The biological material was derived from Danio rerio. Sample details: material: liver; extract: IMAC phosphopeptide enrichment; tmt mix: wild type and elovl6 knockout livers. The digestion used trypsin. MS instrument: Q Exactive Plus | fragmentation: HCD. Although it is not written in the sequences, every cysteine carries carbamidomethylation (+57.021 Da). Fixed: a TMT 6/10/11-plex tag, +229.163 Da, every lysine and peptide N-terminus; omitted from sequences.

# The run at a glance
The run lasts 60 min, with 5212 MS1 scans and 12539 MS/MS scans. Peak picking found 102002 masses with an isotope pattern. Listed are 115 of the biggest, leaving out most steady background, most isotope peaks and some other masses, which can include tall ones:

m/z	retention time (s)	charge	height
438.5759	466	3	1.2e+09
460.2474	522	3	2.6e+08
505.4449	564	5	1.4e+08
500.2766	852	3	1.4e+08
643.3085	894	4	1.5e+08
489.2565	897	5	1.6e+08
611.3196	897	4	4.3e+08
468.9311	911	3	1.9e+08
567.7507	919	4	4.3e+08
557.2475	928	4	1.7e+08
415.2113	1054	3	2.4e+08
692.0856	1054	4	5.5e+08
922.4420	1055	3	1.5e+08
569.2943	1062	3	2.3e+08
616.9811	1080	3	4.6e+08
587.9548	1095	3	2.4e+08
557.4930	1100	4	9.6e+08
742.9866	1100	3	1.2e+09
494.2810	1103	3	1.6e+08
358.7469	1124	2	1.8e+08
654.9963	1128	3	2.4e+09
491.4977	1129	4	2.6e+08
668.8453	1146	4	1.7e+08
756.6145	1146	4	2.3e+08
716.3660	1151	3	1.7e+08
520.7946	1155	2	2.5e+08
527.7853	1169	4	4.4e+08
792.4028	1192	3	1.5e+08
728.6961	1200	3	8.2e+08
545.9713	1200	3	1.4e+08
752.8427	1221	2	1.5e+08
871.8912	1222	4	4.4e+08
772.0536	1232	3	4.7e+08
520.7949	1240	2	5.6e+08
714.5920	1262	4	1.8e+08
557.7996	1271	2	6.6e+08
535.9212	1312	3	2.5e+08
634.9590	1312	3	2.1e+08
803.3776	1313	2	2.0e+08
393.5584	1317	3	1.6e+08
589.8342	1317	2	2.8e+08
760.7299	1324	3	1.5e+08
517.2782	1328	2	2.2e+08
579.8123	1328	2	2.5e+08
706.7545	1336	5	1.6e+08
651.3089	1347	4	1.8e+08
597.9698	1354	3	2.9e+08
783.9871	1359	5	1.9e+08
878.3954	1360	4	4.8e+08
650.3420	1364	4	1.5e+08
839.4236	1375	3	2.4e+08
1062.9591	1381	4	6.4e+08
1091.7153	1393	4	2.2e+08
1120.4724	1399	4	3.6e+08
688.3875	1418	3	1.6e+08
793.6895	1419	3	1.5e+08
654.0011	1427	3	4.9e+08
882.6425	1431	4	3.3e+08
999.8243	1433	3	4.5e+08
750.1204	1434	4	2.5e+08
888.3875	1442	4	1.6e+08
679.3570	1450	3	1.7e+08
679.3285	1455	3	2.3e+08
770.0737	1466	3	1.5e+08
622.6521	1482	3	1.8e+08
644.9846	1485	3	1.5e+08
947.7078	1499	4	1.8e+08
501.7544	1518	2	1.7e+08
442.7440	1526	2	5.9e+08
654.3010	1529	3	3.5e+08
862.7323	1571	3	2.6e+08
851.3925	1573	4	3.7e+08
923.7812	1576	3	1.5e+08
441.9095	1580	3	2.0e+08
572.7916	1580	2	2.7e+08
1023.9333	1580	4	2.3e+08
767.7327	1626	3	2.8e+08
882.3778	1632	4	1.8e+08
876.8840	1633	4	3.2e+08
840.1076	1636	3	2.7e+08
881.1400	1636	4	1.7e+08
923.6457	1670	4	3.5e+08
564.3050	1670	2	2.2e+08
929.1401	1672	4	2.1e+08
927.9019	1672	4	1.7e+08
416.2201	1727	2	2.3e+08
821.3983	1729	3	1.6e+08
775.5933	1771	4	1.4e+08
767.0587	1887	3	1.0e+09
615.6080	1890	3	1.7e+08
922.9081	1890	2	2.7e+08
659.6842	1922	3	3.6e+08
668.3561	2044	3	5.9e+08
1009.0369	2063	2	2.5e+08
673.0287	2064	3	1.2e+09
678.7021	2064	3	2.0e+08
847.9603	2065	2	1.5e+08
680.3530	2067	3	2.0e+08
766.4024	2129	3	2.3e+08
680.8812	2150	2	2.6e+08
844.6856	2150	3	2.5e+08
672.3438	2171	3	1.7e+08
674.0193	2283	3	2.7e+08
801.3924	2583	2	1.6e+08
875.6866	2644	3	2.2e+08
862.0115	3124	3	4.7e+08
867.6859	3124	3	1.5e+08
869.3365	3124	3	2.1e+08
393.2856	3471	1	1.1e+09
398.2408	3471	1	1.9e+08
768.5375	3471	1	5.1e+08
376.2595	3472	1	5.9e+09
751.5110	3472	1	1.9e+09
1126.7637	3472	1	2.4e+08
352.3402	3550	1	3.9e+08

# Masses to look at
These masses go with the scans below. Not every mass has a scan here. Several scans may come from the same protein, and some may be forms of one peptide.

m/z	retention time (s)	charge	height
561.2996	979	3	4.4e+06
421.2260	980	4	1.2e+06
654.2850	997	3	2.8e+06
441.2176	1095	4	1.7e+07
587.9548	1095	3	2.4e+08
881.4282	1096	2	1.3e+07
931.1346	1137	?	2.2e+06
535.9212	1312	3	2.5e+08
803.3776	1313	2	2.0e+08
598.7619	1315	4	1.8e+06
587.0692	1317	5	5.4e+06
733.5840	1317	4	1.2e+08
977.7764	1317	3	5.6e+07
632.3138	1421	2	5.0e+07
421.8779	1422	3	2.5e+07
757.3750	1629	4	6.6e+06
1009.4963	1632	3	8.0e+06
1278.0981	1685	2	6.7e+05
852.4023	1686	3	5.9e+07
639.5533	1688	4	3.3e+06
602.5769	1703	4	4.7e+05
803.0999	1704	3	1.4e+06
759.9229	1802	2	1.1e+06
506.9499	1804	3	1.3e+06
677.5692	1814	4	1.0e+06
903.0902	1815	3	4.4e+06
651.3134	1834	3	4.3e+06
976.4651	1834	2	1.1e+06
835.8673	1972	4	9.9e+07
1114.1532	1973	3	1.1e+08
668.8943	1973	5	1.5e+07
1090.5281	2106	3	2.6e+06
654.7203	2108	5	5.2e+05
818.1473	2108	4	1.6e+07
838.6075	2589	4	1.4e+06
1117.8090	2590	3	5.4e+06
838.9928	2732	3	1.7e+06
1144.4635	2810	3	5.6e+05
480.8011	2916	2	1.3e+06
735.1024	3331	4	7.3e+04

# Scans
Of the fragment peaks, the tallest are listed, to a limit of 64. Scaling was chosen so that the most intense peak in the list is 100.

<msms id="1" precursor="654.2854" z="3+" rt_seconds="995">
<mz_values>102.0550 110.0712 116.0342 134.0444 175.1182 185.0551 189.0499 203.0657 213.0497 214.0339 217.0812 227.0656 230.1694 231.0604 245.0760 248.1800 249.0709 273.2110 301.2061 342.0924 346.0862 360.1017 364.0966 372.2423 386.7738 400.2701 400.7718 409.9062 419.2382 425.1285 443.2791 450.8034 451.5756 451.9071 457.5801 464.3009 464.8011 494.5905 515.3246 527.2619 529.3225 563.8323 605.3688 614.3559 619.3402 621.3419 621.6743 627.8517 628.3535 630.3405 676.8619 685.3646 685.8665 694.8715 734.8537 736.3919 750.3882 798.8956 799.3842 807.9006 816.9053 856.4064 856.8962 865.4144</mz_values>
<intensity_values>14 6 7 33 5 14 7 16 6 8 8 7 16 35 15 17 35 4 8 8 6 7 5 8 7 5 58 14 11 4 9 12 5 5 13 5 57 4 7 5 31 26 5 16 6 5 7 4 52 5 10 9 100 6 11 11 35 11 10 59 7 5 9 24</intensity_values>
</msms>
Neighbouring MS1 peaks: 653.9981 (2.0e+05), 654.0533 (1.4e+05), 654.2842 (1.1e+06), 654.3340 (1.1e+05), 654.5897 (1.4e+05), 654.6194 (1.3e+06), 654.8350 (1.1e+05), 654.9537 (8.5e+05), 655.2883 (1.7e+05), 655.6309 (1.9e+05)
Assignment: unassigned

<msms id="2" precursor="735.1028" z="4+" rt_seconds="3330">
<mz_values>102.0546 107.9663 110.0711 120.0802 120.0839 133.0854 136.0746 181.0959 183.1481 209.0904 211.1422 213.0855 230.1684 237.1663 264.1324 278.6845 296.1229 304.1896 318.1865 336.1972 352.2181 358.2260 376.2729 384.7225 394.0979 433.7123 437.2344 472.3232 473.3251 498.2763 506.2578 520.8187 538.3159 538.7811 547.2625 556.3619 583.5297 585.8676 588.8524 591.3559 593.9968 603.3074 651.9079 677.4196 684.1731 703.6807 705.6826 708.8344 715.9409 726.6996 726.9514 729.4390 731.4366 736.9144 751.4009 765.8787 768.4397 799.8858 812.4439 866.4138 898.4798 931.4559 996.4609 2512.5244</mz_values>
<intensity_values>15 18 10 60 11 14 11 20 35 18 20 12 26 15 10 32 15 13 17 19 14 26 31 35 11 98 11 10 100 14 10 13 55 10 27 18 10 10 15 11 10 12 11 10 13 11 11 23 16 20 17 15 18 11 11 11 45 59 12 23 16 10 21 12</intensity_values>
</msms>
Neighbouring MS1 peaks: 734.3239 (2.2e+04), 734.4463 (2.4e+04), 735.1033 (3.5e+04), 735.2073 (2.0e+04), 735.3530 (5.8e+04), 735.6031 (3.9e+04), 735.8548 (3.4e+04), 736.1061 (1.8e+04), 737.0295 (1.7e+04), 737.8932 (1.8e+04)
Assignment: unidentified

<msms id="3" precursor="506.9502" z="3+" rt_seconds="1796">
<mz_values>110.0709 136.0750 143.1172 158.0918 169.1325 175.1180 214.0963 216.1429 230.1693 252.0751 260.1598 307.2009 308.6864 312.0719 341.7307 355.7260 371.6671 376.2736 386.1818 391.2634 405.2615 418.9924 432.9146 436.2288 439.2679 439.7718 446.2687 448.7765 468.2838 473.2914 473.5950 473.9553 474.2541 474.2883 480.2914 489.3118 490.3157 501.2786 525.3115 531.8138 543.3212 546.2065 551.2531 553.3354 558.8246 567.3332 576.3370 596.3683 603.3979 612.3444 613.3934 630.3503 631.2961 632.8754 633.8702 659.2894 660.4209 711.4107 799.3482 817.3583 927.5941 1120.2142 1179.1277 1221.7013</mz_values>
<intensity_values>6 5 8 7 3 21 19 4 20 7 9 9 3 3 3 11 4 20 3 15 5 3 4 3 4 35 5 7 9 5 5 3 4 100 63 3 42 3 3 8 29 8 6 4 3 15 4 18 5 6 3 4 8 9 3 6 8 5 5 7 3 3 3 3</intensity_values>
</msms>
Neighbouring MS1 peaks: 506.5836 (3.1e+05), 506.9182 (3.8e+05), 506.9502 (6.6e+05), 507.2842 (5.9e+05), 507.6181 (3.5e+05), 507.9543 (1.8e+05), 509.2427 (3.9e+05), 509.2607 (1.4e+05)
Assignment: RLNPVS[Phospho]PSALR - 99%
Explained peaks:
175.1180 → y1
446.2687 → y4
543.3212 → y5
613.3934 → b3
307.2009 → b3++
355.7260 → b4++
405.2615 → b5++
158.0918 → y1-NH3
525.3115 → y5-H2O
612.3444 → y6-H3PO4
711.4107 → y7-H3PO4
596.3683 → b3-NH3
439.7718 → b6-H3PO4++
531.8138 → b8-H3PO4++
567.3332 → b9-H3PO4++
474.2883 → p-H3PO4+++
230.1693 → cleaved tag

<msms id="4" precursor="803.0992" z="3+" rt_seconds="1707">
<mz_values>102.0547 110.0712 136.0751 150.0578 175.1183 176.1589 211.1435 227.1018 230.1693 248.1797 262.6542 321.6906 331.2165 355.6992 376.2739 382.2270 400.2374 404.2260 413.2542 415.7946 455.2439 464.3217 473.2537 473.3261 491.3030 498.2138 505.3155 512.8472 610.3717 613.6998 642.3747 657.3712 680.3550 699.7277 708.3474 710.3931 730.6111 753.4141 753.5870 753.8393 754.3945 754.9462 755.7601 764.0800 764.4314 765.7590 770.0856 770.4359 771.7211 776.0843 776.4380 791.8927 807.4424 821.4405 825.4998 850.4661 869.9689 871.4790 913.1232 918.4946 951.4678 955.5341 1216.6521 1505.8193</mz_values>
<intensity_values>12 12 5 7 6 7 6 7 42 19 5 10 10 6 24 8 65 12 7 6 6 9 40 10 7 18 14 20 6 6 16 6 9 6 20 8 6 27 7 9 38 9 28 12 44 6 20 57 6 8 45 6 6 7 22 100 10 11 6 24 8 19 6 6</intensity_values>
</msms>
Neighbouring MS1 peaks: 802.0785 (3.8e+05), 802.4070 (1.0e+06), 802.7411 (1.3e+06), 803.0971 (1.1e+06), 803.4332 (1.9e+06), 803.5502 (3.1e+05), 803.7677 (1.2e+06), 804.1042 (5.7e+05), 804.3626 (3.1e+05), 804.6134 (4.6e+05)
Assignment: TS[Phospho]PLPPPPSNERPPPTGK - 90%
Explained peaks:
376.2739 → y1
825.4998 → y6
413.2542 → y6++
491.3030 → y7++
1505.8193 → y12
753.4141 → y12++
850.4661 → y14++
955.5341 → y16++
331.2165 → b1
498.2138 → b2
708.3474 → b4
791.8927 → b12++
400.2374 → b2-H3PO4
610.3717 → b4-H3PO4
680.3550 → a4
770.4359 → p-H3PO4+++
102.0547 → E immonium
230.1693 → cleaved tag

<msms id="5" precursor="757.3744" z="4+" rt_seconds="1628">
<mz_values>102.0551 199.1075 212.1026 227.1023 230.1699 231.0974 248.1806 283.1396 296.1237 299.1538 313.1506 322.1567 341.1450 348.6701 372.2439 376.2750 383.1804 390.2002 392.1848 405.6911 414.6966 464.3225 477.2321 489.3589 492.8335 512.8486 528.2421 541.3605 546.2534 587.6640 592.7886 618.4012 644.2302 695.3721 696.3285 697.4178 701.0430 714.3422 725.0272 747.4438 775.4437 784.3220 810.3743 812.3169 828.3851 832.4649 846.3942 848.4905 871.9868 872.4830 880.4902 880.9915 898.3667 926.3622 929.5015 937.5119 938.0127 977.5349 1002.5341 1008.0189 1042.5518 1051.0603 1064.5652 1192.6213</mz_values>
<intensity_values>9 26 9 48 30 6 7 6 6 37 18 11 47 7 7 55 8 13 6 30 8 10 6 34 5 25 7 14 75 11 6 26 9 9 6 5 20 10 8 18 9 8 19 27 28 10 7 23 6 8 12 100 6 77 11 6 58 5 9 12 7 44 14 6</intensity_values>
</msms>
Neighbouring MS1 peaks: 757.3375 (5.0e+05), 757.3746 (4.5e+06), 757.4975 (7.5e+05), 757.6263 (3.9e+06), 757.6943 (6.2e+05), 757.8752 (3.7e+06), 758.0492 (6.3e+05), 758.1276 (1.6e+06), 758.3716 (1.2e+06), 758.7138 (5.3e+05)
Assignment: CSS[Phospho]PANPENPNKQSETEELK - 98%
Explained peaks:
376.2750 → y1
489.3589 → y2
618.4012 → y3
747.4438 → y4
848.4905 → y5
977.5349 → y6
1064.5652 → y7
1192.6213 → y8
775.4437 → y9++
832.4649 → y10++
880.9915 → y11++
587.6640 → y11+++
938.0127 → y12++
1002.5341 → y13++
1051.0603 → y14++
701.0430 → y14+++
390.2002 → b1
477.2321 → b2
644.2302 → b3
812.3169 → b5
926.3622 → b6
871.9868 → y11-H2O++
872.4830 → y11-NH3++
929.5015 → y12-NH3++
1042.5518 → y14-NH3++
546.2534 → b3-H3PO4
714.3422 → b5-H3PO4
828.3851 → b6-H3PO4
784.3220 → a5
898.3667 → a6
199.1075 → int. PE-CO
212.1026 → int. NP
227.1023 → int. PE
231.0974 → int. ET
283.1396 → int. PAN
341.1450 → int. NPE
697.4178 → int. PNKQ
102.0551 → E immonium
230.1699 → cleaved tag

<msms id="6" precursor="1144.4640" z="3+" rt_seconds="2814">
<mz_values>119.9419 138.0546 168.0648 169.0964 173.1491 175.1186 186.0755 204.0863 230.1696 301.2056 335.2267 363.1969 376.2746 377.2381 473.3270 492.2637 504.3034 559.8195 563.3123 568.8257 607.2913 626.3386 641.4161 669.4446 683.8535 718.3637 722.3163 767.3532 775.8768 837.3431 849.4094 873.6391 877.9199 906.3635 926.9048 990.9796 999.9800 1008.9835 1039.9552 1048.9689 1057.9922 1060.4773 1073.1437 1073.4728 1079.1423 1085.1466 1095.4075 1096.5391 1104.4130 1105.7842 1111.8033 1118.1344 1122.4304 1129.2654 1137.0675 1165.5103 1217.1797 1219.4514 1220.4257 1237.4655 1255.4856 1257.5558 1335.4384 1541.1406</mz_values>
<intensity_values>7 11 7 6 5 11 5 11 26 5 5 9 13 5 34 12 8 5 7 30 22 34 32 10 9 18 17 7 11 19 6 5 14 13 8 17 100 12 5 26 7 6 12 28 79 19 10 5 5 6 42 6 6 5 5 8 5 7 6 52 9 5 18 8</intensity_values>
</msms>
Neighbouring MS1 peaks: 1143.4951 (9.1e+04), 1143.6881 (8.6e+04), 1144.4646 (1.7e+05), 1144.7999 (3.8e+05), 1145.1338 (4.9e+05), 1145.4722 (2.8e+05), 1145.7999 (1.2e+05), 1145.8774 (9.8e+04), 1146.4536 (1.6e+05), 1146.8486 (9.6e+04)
Assignment: FDDDDS[Phospho]SEDPFGFDS[Phospho]DDESKTVTSR - 70%; FDDDDSS[Phospho]EDPFGFDS[Phospho]DDESKTVTSR - 25%
Localization is not certain.
Explained peaks (first sequence):
175.1186 → y1
363.1969 → y3
563.3123 → y5
504.3034 → y7++
568.8257 → y8++
626.3386 → y9++
683.8535 → y10++
767.3532 → y11++
926.9048 → y14++
1048.9689 → y16++
377.2381 → b1
492.2637 → b2
607.2913 → b3
722.3163 → b4
837.3431 → b5
1220.4257 → b8
1335.4384 → b9
559.8195 → y8-H2O++
718.3637 → y11-H3PO4++
775.8768 → y12-H3PO4++
849.4094 → y13-H3PO4++
877.9199 → y14-H3PO4++
999.9800 → y16-H3PO4++
1039.9552 → y16-H2O++
906.3635 → b6-H3PO4
1122.4304 → b8-H3PO4
1237.4655 → b9-H3PO4
1111.8033 → p-H3PO4+++
230.1696 → cleaved tag

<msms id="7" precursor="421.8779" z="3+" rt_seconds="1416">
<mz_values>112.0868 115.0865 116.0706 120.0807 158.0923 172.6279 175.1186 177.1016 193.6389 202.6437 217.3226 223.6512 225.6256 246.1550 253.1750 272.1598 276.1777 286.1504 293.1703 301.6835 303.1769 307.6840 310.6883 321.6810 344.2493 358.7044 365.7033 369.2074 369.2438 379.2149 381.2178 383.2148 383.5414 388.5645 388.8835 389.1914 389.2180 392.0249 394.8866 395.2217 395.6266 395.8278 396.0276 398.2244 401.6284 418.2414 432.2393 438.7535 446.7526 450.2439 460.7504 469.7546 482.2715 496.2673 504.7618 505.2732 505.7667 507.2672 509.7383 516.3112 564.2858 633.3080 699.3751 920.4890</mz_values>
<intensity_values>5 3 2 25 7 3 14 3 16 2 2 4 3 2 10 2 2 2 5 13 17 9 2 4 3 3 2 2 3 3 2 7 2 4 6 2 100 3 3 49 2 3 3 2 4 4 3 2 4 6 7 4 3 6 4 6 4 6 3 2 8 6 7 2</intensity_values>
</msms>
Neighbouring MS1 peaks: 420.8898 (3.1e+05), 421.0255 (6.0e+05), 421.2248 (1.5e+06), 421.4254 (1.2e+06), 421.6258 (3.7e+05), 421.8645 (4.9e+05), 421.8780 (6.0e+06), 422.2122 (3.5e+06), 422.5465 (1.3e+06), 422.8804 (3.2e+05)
Assignment: RFS[Phospho]GGFGAR - 99%
Explained peaks:
175.1186 → y1
246.1550 → y2
303.1769 → y3
450.2439 → y4
225.6256 → y4++
507.2672 → y5
564.2858 → y6
193.6389 → b1++
509.7383 → b7++
158.0923 → y1-NH3
286.1504 → y3-NH3
633.3080 → y7-H3PO4
516.3112 → b2-NH3
301.6835 → b3-H3PO4++
358.7044 → b5-H3PO4++
432.2393 → b6-H3PO4++
920.4890 → b7-H3PO4
460.7504 → b7-H3PO4++
496.2673 → b8-H3PO4++
389.2180 → p-H3PO4+++
112.0868 → R-NH3 immonium
120.0807 → F immonium

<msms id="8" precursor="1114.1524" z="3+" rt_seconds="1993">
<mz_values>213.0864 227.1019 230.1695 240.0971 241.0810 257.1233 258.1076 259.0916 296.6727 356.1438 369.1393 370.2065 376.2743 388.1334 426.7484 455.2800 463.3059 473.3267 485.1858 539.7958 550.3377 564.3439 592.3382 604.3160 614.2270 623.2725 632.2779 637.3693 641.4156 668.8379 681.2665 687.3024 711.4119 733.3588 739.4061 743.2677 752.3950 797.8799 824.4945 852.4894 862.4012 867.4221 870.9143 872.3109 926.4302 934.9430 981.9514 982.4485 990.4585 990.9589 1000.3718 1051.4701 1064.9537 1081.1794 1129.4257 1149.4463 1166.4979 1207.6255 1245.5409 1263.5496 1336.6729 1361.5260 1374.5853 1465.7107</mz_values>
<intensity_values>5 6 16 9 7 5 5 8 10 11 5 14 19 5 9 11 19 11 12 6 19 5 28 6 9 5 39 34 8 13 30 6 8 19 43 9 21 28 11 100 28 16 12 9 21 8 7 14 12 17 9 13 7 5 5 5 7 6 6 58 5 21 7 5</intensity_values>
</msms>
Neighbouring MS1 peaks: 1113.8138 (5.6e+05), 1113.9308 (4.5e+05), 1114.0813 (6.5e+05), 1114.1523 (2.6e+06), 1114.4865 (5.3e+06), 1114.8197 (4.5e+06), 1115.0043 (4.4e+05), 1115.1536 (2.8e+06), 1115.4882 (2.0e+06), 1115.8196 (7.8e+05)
Assignment: GPAHFLPEEEEEEQQPDS[Phospho]DDDSSSK - 99%
Explained peaks:
376.2743 → y1
463.3059 → y2
550.3377 → y3
637.3693 → y4
752.3950 → y5
867.4221 → y6
982.4485 → y7
1149.4463 → y8
1361.5260 → y10
681.2665 → y10++
455.2800 → b3
592.3382 → b4
296.6727 → b4++
739.4061 → b5
370.2065 → b5++
852.4894 → b6
426.7484 → b6++
539.7958 → b8++
1207.6255 → b9
604.3160 → b9++
1336.6729 → b10
668.8379 → b10++
1465.7107 → b11
733.3588 → b11++
797.8799 → b12++
862.4012 → b13++
926.4302 → b14++
990.4585 → b15++
1051.4701 → y8-H3PO4
1166.4979 → y9-H3PO4
1263.5496 → y10-H3PO4
632.2779 → y10-H3PO4++
981.9514 → b15-NH3++
564.3439 → a4
711.4119 → a5
824.4945 → a6
213.0864 → int. PD
227.1019 → int. PE
240.0971 → int. EQ-H2O
241.0810 → int. EE-H2O
257.1233 → int. QQ
258.1076 → int. EQ
259.0916 → int. EE
356.1438 → int. PEE
388.1334 → int. EEE
485.1858 → int. PEEE
614.2270 → int. PEEEE
743.2677 → int. PEEEEE
230.1695 → cleaved tag
990.9589 → b15++ iso1

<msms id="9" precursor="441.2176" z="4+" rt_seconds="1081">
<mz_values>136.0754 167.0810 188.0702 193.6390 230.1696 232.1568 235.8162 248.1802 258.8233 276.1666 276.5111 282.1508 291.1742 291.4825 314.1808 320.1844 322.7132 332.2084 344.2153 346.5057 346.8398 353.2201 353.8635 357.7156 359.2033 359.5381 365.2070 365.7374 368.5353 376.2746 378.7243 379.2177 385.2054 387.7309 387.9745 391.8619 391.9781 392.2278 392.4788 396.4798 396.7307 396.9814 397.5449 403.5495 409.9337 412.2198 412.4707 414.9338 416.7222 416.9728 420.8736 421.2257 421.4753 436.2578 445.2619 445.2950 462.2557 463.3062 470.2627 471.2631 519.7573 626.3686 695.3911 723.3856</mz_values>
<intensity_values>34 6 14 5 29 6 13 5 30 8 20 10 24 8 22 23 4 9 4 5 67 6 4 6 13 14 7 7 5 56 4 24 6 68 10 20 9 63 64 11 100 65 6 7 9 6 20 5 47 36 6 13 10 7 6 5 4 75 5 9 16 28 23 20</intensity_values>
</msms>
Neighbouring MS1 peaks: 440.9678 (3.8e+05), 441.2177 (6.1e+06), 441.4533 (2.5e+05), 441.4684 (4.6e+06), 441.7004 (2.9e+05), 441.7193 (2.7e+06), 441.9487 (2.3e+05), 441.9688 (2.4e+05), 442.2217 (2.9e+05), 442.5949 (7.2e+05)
Assignment: RYRS[Phospho]PS[Phospho]YSK - 99%
Explained peaks:
376.2746 → y1
463.3062 → y2
232.1568 → y2++
626.3686 → y3
193.6390 → b1++
353.2201 → b3++
235.8162 → b3+++
291.4825 → b4+++
445.2950 → y2-H2O
695.3911 → y4-H3PO4
344.2153 → b3-H2O++
387.7309 → b4-H3PO4++
436.2578 → b5-H3PO4++
519.7573 → b6-H3PO4++
416.7222 → p-H3PO4++++
136.0754 → Y immonium
230.1696 → cleaved tag
416.9728 → p-H3PO4++++ iso1

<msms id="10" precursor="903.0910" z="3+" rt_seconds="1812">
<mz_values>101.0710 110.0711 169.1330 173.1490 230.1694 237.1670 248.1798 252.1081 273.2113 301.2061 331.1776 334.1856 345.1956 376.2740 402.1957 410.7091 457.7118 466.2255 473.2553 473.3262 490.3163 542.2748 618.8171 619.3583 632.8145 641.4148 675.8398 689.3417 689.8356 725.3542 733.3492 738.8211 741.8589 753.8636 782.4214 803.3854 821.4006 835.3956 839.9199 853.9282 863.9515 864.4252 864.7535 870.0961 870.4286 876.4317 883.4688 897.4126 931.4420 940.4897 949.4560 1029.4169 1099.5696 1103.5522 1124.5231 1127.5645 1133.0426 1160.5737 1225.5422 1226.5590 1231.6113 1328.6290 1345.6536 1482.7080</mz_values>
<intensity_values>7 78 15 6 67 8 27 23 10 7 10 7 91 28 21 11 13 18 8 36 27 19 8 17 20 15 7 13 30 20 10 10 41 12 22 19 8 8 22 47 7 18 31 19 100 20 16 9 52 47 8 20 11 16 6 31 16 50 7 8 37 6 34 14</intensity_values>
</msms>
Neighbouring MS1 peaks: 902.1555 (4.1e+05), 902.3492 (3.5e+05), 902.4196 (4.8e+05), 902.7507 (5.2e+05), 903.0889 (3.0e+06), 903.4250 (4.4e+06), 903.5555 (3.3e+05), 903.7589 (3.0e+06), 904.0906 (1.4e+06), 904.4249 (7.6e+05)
Assignment: N[Deamidated]GAS[Phospho]FNQPVHNAGYGTYENK - 90%
Explained peaks:
376.2740 → y1
490.3163 → y2
619.3583 → y3
782.4214 → y4
883.4688 → y5
940.4897 → y6
1103.5522 → y7
1160.5737 → y8
1231.6113 → y9
1345.6536 → y10
1482.7080 → y11
741.8589 → y11++
839.9199 → y13++
345.1956 → b1
473.2553 → b3
1029.4169 → b7
1225.5422 → b9
738.8211 → b11++
1328.6290 → y10-NH3
733.3492 → y11-NH3++
1133.0426 → y19-H3PO4++
542.2748 → b4-H3PO4
689.3417 → b5-H3PO4
803.3854 → b6-H3PO4
931.4420 → b7-H3PO4
1127.5645 → b9-H3PO4
632.8145 → b10-H3PO4++
689.8356 → b11-H3PO4++
725.3542 → b12-H3PO4++
753.8636 → b13-H3PO4++
835.3956 → b14-H3PO4++
870.4286 → p-H3PO4+++
897.4126 → p-NH3+++
252.1081 → int. HN
334.1856 → int. PVH
101.0710 → Q immonium
110.0711 → H immonium
230.1694 → cleaved tag

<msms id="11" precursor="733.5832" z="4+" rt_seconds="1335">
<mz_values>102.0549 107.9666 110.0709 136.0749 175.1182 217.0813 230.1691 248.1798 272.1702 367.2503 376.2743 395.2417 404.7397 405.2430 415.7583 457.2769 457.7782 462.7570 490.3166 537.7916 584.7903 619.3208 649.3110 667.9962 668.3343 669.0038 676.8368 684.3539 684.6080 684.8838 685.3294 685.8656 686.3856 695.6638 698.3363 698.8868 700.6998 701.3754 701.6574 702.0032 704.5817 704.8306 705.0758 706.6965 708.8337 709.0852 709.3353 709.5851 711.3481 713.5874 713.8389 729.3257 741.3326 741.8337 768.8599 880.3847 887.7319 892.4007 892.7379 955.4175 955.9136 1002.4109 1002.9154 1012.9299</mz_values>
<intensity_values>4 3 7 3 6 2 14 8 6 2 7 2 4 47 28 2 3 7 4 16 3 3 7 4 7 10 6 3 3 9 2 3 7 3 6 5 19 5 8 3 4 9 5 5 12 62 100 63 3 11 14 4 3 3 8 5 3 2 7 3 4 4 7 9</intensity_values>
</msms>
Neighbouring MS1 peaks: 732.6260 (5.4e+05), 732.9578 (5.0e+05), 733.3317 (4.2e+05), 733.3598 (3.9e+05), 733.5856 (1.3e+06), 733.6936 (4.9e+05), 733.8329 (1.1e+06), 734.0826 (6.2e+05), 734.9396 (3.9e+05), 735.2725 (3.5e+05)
Assignment: KQDEDYDS[Phospho]DEEDDYRNK - 99%
Explained peaks:
376.2743 → y1
490.3166 → y2
405.2430 → y4++
462.7570 → y5++
584.7903 → y7++
649.3110 → y8++
415.7583 → b3++
537.7916 → b5++
619.3208 → b6++
676.8368 → b7++
741.3326 → y10-H3PO4++
880.3847 → y12-H3PO4++
1002.4109 → y14-H3PO4++
711.3481 → b8-H3PO4++
768.8599 → b9-H3PO4++
955.4175 → b12-H3PO4++
1012.9299 → b13-H3PO4++
709.0852 → p-H3PO4++++
729.3257 → p-NH3++++
102.0549 → E immonium
136.0749 → Y immonium
230.1691 → cleaved tag
709.3353 → p-H3PO4++++ iso1
709.5851 → p-H3PO4++++ iso2
741.8337 → y10-H3PO4++ iso1
955.9136 → b12-H3PO4++ iso1
1002.9154 → y14-H3PO4++ iso1

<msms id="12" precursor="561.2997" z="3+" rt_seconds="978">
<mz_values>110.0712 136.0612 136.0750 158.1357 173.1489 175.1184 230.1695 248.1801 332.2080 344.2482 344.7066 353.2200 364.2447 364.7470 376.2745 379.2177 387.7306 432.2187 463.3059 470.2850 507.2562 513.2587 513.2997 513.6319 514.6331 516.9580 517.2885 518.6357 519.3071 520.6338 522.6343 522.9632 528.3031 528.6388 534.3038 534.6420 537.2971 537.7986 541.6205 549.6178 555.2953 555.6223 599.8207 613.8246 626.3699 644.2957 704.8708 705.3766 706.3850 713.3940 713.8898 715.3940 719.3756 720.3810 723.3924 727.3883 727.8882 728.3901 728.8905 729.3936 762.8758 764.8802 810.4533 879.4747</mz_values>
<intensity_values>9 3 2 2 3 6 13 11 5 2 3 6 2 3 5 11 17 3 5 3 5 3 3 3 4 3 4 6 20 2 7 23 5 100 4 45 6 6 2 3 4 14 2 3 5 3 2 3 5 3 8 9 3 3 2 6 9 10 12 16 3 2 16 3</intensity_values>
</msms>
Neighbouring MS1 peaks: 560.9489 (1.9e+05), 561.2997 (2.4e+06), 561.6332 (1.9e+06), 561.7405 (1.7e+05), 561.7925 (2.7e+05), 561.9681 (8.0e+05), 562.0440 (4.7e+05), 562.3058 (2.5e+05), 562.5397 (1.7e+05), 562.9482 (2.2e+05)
Relative to scan 9, this peptide measures about 79.96 Da lighter. The peaks in common include that scan's b3++, y1, y2 and y3.
Assignment: RYRS[Phospho]PSYSK - 99%
Explained peaks:
376.2745 → y1
463.3059 → y2
626.3699 → y3
713.3940 → y4
810.4533 → y5
353.2200 → b3++
879.4747 → y6-H3PO4
599.8207 → y8-H3PO4++
344.7066 → b3-NH3++
387.7306 → b4-H3PO4++
528.6388 → p-H3PO4+++
555.2953 → p-H2O+++
555.6223 → p-NH3+++
136.0750 → Y immonium
230.1695 → cleaved tag

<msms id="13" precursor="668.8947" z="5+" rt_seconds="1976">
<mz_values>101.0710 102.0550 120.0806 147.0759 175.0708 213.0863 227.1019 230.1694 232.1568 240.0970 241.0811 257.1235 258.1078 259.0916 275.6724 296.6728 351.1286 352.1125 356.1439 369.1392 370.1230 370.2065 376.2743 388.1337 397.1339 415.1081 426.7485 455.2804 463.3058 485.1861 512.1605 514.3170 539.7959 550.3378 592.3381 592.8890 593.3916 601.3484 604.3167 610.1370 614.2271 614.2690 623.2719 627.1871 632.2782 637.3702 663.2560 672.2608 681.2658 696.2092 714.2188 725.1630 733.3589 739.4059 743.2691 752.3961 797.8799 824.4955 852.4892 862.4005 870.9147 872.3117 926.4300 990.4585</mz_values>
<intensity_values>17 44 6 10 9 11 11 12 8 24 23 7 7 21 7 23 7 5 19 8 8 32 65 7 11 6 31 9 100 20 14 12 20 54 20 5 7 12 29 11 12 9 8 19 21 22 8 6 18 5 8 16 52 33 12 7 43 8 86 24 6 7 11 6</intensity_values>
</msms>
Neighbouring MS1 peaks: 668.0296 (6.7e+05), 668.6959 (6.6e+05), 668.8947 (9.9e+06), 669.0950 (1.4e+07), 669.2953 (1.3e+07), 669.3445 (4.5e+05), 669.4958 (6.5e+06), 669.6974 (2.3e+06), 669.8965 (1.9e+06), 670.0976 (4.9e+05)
The same neutral mass as scan 8, at another charge and at about the same time. Recurring here: scan 8's b14++, b15++, y1, y2, y3, y4, y5 and y10++.
Assignment: GPAHFLPEEEEEEQQPDS[Phospho]DDDSSSK - 99%
Explained peaks:
376.2743 → y1
463.3058 → y2
232.1568 → y2++
550.3378 → y3
275.6724 → y3++
637.3702 → y4
752.3961 → y5
681.2658 → y10++
455.2804 → b3
592.3381 → b4
296.6728 → b4++
739.4059 → b5
370.2065 → b5++
852.4892 → b6
426.7485 → b6++
539.7959 → b8++
604.3167 → b9++
733.3589 → b11++
797.8799 → b12++
862.4005 → b13++
926.4300 → b14++
990.4585 → b15++
632.2782 → y10-H3PO4++
672.2608 → y10-H2O++
824.4955 → a6
147.0759 → int. SS-CO
175.0708 → int. SS
213.0863 → int. PD
227.1019 → int. PE
240.0970 → int. EQ-H2O
241.0811 → int. EE-H2O
257.1235 → int. QQ
258.1078 → int. EQ
259.0916 → int. EE
356.1439 → int. PEE
370.1230 → int. EEE-H2O
388.1337 → int. EEE
485.1861 → int. PEEE
610.1370 → int. PDS[Phospho]DD
614.2271 → int. PEEEE
725.1630 → int. PDS[Phospho]DDD
743.2691 → int. PEEEEE
101.0710 → Q immonium
102.0550 → E immonium
120.0806 → F immonium
230.1694 → cleaved tag

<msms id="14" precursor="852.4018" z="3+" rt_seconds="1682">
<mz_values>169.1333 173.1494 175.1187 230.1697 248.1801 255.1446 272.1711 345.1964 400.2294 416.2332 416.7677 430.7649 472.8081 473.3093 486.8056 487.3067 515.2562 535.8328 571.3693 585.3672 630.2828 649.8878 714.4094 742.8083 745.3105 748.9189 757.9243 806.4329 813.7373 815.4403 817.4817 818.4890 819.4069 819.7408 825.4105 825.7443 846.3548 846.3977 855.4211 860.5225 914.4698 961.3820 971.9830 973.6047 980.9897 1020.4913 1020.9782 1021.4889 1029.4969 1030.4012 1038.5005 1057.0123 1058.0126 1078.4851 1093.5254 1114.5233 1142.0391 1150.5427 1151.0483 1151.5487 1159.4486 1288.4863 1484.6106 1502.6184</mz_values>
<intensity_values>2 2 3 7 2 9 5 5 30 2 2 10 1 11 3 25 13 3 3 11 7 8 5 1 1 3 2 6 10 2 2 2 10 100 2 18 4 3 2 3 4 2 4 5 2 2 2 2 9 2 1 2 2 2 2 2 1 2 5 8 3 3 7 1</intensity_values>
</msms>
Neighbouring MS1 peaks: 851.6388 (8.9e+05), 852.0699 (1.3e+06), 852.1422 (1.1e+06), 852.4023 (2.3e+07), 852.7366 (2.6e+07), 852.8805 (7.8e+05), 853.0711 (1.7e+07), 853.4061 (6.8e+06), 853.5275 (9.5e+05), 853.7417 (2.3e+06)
Assignment: DASKIPVEES[Phospho]DTDDDGAPR - 99%
Explained peaks:
175.1187 → y1
272.1711 → y2
400.2294 → y4
515.2562 → y5
630.2828 → y6
745.3105 → y7
846.3548 → y8
961.3820 → y9
345.1964 → b1
416.2332 → b2
860.5225 → b4
430.7649 → b4++
973.6047 → b5
487.3067 → b5++
535.8328 → b6++
585.3672 → b7++
649.8878 → b8++
714.4094 → b9++
855.4211 → b11++
1020.9782 → b14++
1078.4851 → b15++
255.1446 → y2-NH3
1030.4012 → y10-H3PO4
1159.4486 → y11-H3PO4
1288.4863 → y12-H3PO4
1484.6106 → y14-H3PO4
742.8083 → y14-H3PO4++
1021.4889 → y17-H3PO4++
1057.0123 → y18-H3PO4++
748.9189 → b10-H3PO4++
806.4329 → b11-H3PO4++
914.4698 → b13-H3PO4++
971.9830 → b14-H3PO4++
1029.4969 → b15-H3PO4++
1058.0126 → b16-H3PO4++
1093.5254 → b17-H3PO4++
819.7408 → p-H3PO4+++
846.3977 → p-H2O+++
230.1697 → cleaved tag

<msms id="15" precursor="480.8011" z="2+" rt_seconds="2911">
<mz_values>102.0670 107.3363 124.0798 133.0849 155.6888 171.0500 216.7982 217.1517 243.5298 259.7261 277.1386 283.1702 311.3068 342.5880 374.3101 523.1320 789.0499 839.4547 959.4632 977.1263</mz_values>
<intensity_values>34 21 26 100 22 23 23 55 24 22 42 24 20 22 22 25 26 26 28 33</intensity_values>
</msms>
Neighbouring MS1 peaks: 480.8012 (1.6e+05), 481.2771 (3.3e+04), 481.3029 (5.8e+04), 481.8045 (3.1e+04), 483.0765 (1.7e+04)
Assignment: unknown

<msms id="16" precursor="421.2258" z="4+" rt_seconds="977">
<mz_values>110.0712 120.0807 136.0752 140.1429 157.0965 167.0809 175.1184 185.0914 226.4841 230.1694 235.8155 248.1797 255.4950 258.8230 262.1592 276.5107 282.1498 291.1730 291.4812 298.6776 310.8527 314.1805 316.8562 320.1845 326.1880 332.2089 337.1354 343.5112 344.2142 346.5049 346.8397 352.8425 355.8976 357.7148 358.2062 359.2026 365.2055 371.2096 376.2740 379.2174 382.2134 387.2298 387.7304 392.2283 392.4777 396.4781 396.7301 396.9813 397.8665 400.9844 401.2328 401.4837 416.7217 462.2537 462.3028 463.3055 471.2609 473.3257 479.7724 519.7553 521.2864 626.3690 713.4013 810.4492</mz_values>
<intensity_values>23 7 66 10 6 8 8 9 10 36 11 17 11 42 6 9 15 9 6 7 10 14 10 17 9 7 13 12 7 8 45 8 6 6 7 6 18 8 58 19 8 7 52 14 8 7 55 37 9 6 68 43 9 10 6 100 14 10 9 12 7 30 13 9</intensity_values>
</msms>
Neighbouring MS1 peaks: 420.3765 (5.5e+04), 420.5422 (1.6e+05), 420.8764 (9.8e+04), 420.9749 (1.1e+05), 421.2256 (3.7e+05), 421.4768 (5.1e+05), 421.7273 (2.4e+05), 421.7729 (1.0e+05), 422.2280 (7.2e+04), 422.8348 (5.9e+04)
Same neutral mass as scan 12, in a different charge state and at about the same time. Recurring here: scan 12's y1, y2, y3, y4 and y5.
Assignment: RYRS[Phospho]PSYSK - 98%
Explained peaks:
376.2740 → y1
463.3055 → y2
626.3690 → y3
713.4013 → y4
810.4492 → y5
235.8155 → b3+++
291.4812 → b4+++
352.8425 → b6+++
344.2142 → b3-H2O++
387.7304 → b4-H3PO4++
479.7724 → b6-H3PO4++
519.7553 → b6-H2O++
396.7301 → p-H3PO4++++
416.7217 → p-H2O++++
136.0752 → Y immonium
230.1694 → cleaved tag
396.9813 → p-H3PO4++++ iso1

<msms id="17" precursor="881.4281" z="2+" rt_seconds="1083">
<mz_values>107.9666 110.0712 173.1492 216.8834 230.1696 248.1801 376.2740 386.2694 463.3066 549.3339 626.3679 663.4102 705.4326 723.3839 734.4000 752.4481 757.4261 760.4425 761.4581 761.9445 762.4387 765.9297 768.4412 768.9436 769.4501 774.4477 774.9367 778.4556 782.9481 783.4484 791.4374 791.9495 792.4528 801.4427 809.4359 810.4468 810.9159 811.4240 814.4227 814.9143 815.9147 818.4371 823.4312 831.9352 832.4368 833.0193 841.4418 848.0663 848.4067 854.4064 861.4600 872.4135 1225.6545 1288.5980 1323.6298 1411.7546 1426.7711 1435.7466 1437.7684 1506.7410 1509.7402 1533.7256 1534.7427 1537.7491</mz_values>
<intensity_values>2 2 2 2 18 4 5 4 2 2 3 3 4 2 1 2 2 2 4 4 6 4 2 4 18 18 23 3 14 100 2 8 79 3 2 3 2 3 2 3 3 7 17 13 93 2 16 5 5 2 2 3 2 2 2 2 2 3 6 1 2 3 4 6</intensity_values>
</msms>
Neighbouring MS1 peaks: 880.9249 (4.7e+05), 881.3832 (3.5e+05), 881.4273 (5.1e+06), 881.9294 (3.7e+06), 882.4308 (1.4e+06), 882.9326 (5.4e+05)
The same neutral mass as scan 9, at another charge and at about the same time. Shared peaks include scan 9's y1, y2 and y3.
Assignment: RYRS[Phospho]PS[Phospho]YSK - 95%
Explained peaks:
376.2740 → y1
463.3066 → y2
626.3679 → y3
386.2694 → b1
549.3339 → b2
705.4326 → b3
774.4477 → b4-H3PO4
1288.5980 → b8-H3PO4
832.4368 → p-H3PO4++
872.4135 → p-H2O++
230.1696 → cleaved tag

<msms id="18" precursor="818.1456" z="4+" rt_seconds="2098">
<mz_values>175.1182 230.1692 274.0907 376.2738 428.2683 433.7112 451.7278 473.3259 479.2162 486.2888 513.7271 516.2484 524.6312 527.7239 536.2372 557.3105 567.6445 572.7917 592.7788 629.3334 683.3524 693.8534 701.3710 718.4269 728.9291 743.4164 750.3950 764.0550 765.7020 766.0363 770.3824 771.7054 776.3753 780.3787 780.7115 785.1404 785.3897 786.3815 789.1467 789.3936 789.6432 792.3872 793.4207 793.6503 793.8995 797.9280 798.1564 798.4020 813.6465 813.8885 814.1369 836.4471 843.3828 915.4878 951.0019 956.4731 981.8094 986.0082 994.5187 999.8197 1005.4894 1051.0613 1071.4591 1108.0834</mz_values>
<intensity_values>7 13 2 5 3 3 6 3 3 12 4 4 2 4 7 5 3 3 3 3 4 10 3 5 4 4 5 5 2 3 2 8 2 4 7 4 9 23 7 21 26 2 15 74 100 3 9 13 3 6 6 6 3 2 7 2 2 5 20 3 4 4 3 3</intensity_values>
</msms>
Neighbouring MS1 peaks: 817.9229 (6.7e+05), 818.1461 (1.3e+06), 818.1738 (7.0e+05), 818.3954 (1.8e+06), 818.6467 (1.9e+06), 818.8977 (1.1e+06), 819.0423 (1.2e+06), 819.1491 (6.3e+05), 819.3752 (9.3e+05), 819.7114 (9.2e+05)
Assignment: PTEGS[Phospho]CNNLSAEEDAKREPNLPFR - 99%
Explained peaks:
175.1182 → y1
743.4164 → y6
728.9291 → y10++
486.2888 → y10+++
524.6312 → y11+++
567.6445 → y12+++
915.4878 → y13++
951.0019 → y14++
994.5187 → y15++
1051.0613 → y16++
1108.0834 → y17++
428.2683 → b2
557.3105 → b3
629.3334 → y5-NH3
986.0082 → y15-NH3++
683.3524 → b5-H3PO4
843.3828 → b6-H3PO4
1071.4591 → b8-H3PO4
793.6503 → p-H3PO4++++
813.6465 → p-H2O++++
813.8885 → p-NH3++++
230.1692 → cleaved tag
793.8995 → p-H3PO4++++ iso1
814.1369 → p-NH3++++ iso1

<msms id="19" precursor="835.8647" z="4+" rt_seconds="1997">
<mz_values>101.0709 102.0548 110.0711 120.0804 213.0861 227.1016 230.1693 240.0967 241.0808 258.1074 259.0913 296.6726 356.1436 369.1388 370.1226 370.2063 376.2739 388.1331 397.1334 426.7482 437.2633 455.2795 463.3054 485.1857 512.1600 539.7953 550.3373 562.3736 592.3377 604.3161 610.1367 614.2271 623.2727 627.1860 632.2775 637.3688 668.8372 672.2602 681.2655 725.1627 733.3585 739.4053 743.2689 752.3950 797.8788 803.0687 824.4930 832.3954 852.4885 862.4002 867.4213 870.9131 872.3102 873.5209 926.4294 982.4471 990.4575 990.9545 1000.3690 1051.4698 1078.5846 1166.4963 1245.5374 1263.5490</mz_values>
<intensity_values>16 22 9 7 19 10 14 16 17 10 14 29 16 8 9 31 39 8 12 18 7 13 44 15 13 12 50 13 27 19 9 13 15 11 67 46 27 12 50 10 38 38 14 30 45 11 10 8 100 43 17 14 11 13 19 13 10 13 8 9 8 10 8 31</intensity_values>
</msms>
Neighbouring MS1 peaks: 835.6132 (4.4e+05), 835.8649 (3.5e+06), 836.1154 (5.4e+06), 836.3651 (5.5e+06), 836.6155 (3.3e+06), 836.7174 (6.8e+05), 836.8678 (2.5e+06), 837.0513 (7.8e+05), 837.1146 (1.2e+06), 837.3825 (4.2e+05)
The same neutral mass as scan 8, in a different charge state and at about the same time. Recurring here: scan 8's y1, y2, y3, y4, y5, y6, y7 and y10++.
Assignment: GPAHFLPEEEEEEQQPDS[Phospho]DDDSSSK - 99%
Explained peaks:
376.2739 → y1
463.3054 → y2
550.3373 → y3
637.3688 → y4
752.3950 → y5
867.4213 → y6
982.4471 → y7
681.2655 → y10++
455.2795 → b3
592.3377 → b4
296.6726 → b4++
739.4053 → b5
370.2063 → b5++
852.4885 → b6
426.7482 → b6++
1078.5846 → b8
539.7953 → b8++
604.3161 → b9++
668.8372 → b10++
733.3585 → b11++
797.8788 → b12++
862.4002 → b13++
926.4294 → b14++
990.4575 → b15++
1051.4698 → y8-H3PO4
1166.4963 → y9-H3PO4
1263.5490 → y10-H3PO4
632.2775 → y10-H3PO4++
672.2602 → y10-H2O++
824.4930 → a6
213.0861 → int. PD
227.1016 → int. PE
240.0967 → int. EQ-H2O
241.0808 → int. EE-H2O
258.1074 → int. EQ
259.0913 → int. EE
356.1436 → int. PEE
370.1226 → int. EEE-H2O
388.1331 → int. EEE
485.1857 → int. PEEE
610.1367 → int. PDS[Phospho]DD
614.2271 → int. PEEEE
725.1627 → int. PDS[Phospho]DDD
743.2689 → int. PEEEEE
101.0709 → Q immonium
102.0548 → E immonium
110.0711 → H immonium
120.0804 → F immonium
230.1693 → cleaved tag
990.9545 → b15++ iso1

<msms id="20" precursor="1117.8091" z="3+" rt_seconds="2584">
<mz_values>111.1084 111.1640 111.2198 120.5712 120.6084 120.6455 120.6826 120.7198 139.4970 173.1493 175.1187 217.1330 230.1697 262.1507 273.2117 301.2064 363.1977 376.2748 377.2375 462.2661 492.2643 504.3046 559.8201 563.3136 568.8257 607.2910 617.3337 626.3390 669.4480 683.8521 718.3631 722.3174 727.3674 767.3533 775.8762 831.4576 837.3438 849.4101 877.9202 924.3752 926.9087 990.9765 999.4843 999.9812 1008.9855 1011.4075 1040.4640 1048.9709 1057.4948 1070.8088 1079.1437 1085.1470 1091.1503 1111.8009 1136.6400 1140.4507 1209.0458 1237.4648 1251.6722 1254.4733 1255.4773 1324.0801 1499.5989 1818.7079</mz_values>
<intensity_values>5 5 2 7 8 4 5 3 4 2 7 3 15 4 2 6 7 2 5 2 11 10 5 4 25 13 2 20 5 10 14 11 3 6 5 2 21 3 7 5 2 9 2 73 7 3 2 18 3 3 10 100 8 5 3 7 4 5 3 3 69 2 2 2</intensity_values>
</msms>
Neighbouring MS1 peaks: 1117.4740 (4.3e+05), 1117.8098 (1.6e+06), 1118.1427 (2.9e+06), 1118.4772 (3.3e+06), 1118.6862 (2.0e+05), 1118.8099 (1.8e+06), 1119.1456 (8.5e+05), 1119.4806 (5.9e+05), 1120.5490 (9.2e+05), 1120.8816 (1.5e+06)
Assignment: FDDDDSSEDPFGFDS[Phospho]DDESKTVTSR - 99%
Explained peaks:
175.1187 → y1
262.1507 → y2
363.1977 → y3
462.2661 → y4
563.3136 → y5
504.3046 → y7++
1136.6400 → y8
568.8257 → y8++
1251.6722 → y9
626.3390 → y9++
683.8521 → y10++
767.3533 → y11++
926.9087 → y14++
1048.9709 → y16++
377.2375 → b1
492.2643 → b2
607.2910 → b3
722.3174 → b4
837.3438 → b5
924.3752 → b6
1011.4075 → b7
1140.4507 → b8
1255.4773 → b9
1499.5989 → b11
1818.7079 → b14
559.8201 → y8-H2O++
617.3337 → y9-H2O++
718.3631 → y11-H3PO4++
775.8762 → y12-H3PO4++
849.4101 → y13-H3PO4++
877.9202 → y14-H3PO4++
999.9812 → y16-H3PO4++
1040.4640 → y16-NH3++
1057.4948 → y17-H3PO4++
1209.0458 → y20-H3PO4++
1324.0801 → y22-H3PO4++
1237.4648 → b9-H2O
1085.1470 → p-H3PO4+++
1111.8009 → p-H2O+++
230.1697 → cleaved tag

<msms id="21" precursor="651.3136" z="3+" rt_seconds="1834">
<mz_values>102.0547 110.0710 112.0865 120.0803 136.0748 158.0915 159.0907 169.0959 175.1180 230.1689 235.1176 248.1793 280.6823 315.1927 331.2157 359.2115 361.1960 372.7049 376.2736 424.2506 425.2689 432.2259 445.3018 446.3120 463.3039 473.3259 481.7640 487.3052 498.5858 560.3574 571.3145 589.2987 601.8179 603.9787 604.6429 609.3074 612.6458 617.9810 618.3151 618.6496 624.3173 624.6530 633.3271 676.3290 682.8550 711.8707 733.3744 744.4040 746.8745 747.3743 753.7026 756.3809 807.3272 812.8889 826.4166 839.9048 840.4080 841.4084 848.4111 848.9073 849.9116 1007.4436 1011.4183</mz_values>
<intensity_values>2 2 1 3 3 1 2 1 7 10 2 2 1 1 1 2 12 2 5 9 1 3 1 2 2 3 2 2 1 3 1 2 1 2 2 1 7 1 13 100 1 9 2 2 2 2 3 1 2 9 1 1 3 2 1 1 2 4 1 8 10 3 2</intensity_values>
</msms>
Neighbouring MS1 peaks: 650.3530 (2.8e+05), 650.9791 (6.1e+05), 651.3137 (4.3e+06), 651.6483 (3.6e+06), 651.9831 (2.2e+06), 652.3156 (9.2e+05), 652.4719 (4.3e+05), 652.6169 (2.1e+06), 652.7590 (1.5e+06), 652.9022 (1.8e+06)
Assignment: ETESFS[Phospho]DKEWR - 95%
Explained peaks:
175.1180 → y1
361.1960 → y2
424.2506 → y4++
481.7640 → y5++
359.2115 → b1
589.2987 → b3
676.3290 → b4
158.0915 → y1-NH3
633.3271 → y8-H3PO4++
1007.4436 → b7-H3PO4
682.8550 → b8-H3PO4++
747.3743 → b9-H3PO4++
840.4080 → b10-H3PO4++
331.2157 → a1
618.6496 → p-H3PO4+++
487.3052 → int. KE
102.0547 → E immonium
112.0865 → R-NH3 immonium
120.0803 → F immonium
159.0907 → W immonium
230.1689 → cleaved tag

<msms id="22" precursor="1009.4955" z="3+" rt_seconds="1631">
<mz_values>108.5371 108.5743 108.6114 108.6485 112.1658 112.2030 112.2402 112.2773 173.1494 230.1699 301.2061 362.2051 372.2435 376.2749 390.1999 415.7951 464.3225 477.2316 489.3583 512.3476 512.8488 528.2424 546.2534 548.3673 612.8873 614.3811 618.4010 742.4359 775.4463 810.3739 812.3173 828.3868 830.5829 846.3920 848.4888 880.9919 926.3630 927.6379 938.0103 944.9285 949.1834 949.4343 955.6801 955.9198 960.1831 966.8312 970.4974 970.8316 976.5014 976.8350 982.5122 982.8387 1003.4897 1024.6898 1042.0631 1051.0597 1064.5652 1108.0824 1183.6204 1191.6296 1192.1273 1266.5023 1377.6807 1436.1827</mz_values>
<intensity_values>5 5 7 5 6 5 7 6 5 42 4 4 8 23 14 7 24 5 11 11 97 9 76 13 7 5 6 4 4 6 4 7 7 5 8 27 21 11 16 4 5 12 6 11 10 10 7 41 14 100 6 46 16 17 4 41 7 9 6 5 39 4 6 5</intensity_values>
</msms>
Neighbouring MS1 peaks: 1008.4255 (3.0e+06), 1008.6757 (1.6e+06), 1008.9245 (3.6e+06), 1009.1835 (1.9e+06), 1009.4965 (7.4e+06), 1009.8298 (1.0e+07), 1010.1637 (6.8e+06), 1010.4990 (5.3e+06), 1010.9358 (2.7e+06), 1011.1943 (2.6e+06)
The same neutral mass as scan 5, at another charge and at about the same time. The peaks in common include that scan's y2, y3, y5, y7, y9++, y11++, y12++ and y14++.
Assignment: CSS[Phospho]PANPENPNKQSETEELK - 99%
Explained peaks:
376.2749 → y1
489.3583 → y2
618.4010 → y3
848.4888 → y5
1064.5652 → y7
775.4463 → y9++
880.9919 → y11++
938.0103 → y12++
1051.0597 → y14++
1108.0824 → y15++
1192.1273 → y17++
390.1999 → b1
477.2316 → b2
812.3173 → b5
926.3630 → b6
1266.5023 → b9
1042.0631 → y14-H2O++
1183.6204 → y17-NH3++
546.2534 → b3-H3PO4
828.3868 → b6-H3PO4
362.2051 → a1
976.8350 → p-H3PO4+++
1003.4897 → p-H2O+++
230.1699 → cleaved tag

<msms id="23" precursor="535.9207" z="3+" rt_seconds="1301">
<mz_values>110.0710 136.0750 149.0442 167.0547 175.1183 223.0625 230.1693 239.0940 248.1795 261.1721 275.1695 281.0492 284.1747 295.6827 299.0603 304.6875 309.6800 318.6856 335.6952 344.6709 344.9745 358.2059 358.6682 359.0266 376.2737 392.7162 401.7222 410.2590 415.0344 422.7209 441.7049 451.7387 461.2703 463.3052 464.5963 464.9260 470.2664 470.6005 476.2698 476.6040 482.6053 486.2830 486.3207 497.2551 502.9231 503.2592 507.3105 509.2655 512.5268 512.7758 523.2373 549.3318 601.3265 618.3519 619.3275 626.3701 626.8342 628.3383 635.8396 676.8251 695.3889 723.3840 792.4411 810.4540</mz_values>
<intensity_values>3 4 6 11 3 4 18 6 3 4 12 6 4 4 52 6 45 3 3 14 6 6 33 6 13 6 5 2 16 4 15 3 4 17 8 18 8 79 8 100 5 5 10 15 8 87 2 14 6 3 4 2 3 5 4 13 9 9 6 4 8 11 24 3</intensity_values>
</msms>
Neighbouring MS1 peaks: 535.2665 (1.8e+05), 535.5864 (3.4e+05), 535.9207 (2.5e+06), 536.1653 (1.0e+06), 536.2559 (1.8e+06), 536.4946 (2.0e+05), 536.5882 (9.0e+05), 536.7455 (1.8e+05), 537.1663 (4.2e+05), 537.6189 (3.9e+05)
Relative to scan 16, the neutral mass is about 76.13 Da lighter. Shared peaks include scan 16's y1, y2 and y3.
Assignment: YRS[Phospho]PS[Phospho]YSK - 99%
Explained peaks:
376.2737 → y1
463.3052 → y2
626.3701 → y3
549.3318 → b2
275.1695 → b2++
358.6682 → b3++
695.3889 → y4-H3PO4
792.4411 → y5-H3PO4
618.3519 → b3-H3PO4
309.6800 → b3-H3PO4++
358.2059 → b4-H3PO4++
441.7049 → b5-H3PO4++
523.2373 → b6-H3PO4++
503.2592 → p-H3PO4+++
136.0750 → Y immonium
230.1693 → cleaved tag

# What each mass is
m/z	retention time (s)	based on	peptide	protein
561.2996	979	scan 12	RYRS[Phospho]PSYSK	srsf7a
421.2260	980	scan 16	RYRS[Phospho]PSYSK	srsf7a
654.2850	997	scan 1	unknown	-
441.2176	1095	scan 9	RYRS[Phospho]PS[Phospho]YSK	srsf7a
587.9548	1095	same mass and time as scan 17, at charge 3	RYRS[Phospho]PS[Phospho]YSK	srsf7a
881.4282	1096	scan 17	RYRS[Phospho]PS[Phospho]YSK	srsf7a
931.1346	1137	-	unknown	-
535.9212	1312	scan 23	YRS[Phospho]PS[Phospho]YSK	srsf7a
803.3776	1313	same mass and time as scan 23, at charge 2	YRS[Phospho]PS[Phospho]YSK	srsf7a
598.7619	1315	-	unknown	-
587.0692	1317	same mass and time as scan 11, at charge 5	KQDEDYDS[Phospho]DEEDDYRNK	mrpl46
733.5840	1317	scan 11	KQDEDYDS[Phospho]DEEDDYRNK	mrpl46
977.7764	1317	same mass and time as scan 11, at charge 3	KQDEDYDS[Phospho]DEEDDYRNK	mrpl46
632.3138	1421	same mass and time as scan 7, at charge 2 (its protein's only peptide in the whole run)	RFS[Phospho]GGFGAR	ddx3xa (rests on one peptide)
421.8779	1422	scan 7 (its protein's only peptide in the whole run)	RFS[Phospho]GGFGAR	ddx3xa (rests on one peptide)
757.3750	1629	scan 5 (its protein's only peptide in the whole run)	CSS[Phospho]PANPENPNKQSETEELK	ppp6r2b (rests on one peptide)
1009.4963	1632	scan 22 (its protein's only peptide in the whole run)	CSS[Phospho]PANPENPNKQSETEELK	ppp6r2b (rests on one peptide)
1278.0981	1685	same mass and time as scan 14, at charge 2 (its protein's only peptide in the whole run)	DASKIPVEES[Phospho]DTDDDGAPR	nmd3 (rests on one peptide)
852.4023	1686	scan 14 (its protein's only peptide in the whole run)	DASKIPVEES[Phospho]DTDDDGAPR	nmd3 (rests on one peptide)
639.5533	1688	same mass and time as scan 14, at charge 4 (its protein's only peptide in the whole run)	DASKIPVEES[Phospho]DTDDDGAPR	nmd3 (rests on one peptide)
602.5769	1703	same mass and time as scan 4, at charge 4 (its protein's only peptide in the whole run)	TS[Phospho]PLPPPPSNERPPPTGK	wipf1a (rests on one peptide)
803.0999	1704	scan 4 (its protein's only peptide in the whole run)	TS[Phospho]PLPPPPSNERPPPTGK	wipf1a (rests on one peptide)
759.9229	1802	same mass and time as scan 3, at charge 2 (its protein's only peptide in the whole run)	RLNPVS[Phospho]PSALR	mov10b.1 (rests on one peptide)
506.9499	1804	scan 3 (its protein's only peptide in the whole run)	RLNPVS[Phospho]PSALR	mov10b.1 (rests on one peptide)
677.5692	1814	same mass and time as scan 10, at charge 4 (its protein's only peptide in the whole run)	N[Deamidated]GAS[Phospho]FNQPVHNAGYGTYENK	ddx3xa (rests on one peptide)
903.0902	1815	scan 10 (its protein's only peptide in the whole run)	N[Deamidated]GAS[Phospho]FNQPVHNAGYGTYENK	ddx3xa (rests on one peptide)
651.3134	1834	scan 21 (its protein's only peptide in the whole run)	ETESFS[Phospho]DKEWR	arhgef5 (rests on one peptide)
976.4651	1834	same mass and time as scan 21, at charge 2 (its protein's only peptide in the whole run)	ETESFS[Phospho]DKEWR	arhgef5 (rests on one peptide)
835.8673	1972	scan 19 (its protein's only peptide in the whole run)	GPAHFLPEEEEEEQQPDS[Phospho]DDDSSSK	zgc:65873 (rests on one peptide)
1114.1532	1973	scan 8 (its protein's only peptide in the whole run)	GPAHFLPEEEEEEQQPDS[Phospho]DDDSSSK	zgc:65873 (rests on one peptide)
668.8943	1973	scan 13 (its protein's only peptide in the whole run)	GPAHFLPEEEEEEQQPDS[Phospho]DDDSSSK	zgc:65873 (rests on one peptide)
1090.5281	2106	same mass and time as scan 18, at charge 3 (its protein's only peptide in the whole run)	PTEGS[Phospho]CNNLSAEEDAKREPNLPFR	slc26a2 (rests on one peptide)
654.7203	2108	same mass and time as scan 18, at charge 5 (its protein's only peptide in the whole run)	PTEGS[Phospho]CNNLSAEEDAKREPNLPFR	slc26a2 (rests on one peptide)
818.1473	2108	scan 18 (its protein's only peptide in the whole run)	PTEGS[Phospho]CNNLSAEEDAKREPNLPFR	slc26a2 (rests on one peptide)
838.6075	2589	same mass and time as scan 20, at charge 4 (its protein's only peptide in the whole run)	FDDDDSSEDPFGFDS[Phospho]DDESKTVTSR	wapla (rests on one peptide)
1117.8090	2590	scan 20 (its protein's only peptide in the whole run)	FDDDDSSEDPFGFDS[Phospho]DDESKTVTSR	wapla (rests on one peptide)
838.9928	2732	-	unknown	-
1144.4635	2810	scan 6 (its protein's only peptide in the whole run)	FDDDDS[Phospho]SEDPFGFDS[Phospho]DDESKTVTSR (site uncertain)	wapla (rests on one peptide)
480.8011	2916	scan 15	unknown	-
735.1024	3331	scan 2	unknown	-

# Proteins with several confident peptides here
- Scans 7 and 10: 2 peptides of RNA helicase (ddx3xa, A0A8M9QFI7). These scans cover residues 228-247 and 770-778 of its 841 residues.
- Scans 9, 12, 16, 17 and 23: 2 peptides of Serine and arginine rich splicing factor 7a isoform X1 (srsf7a, Q6P0K2). These scans cover residues 157-165 of its 258 residues.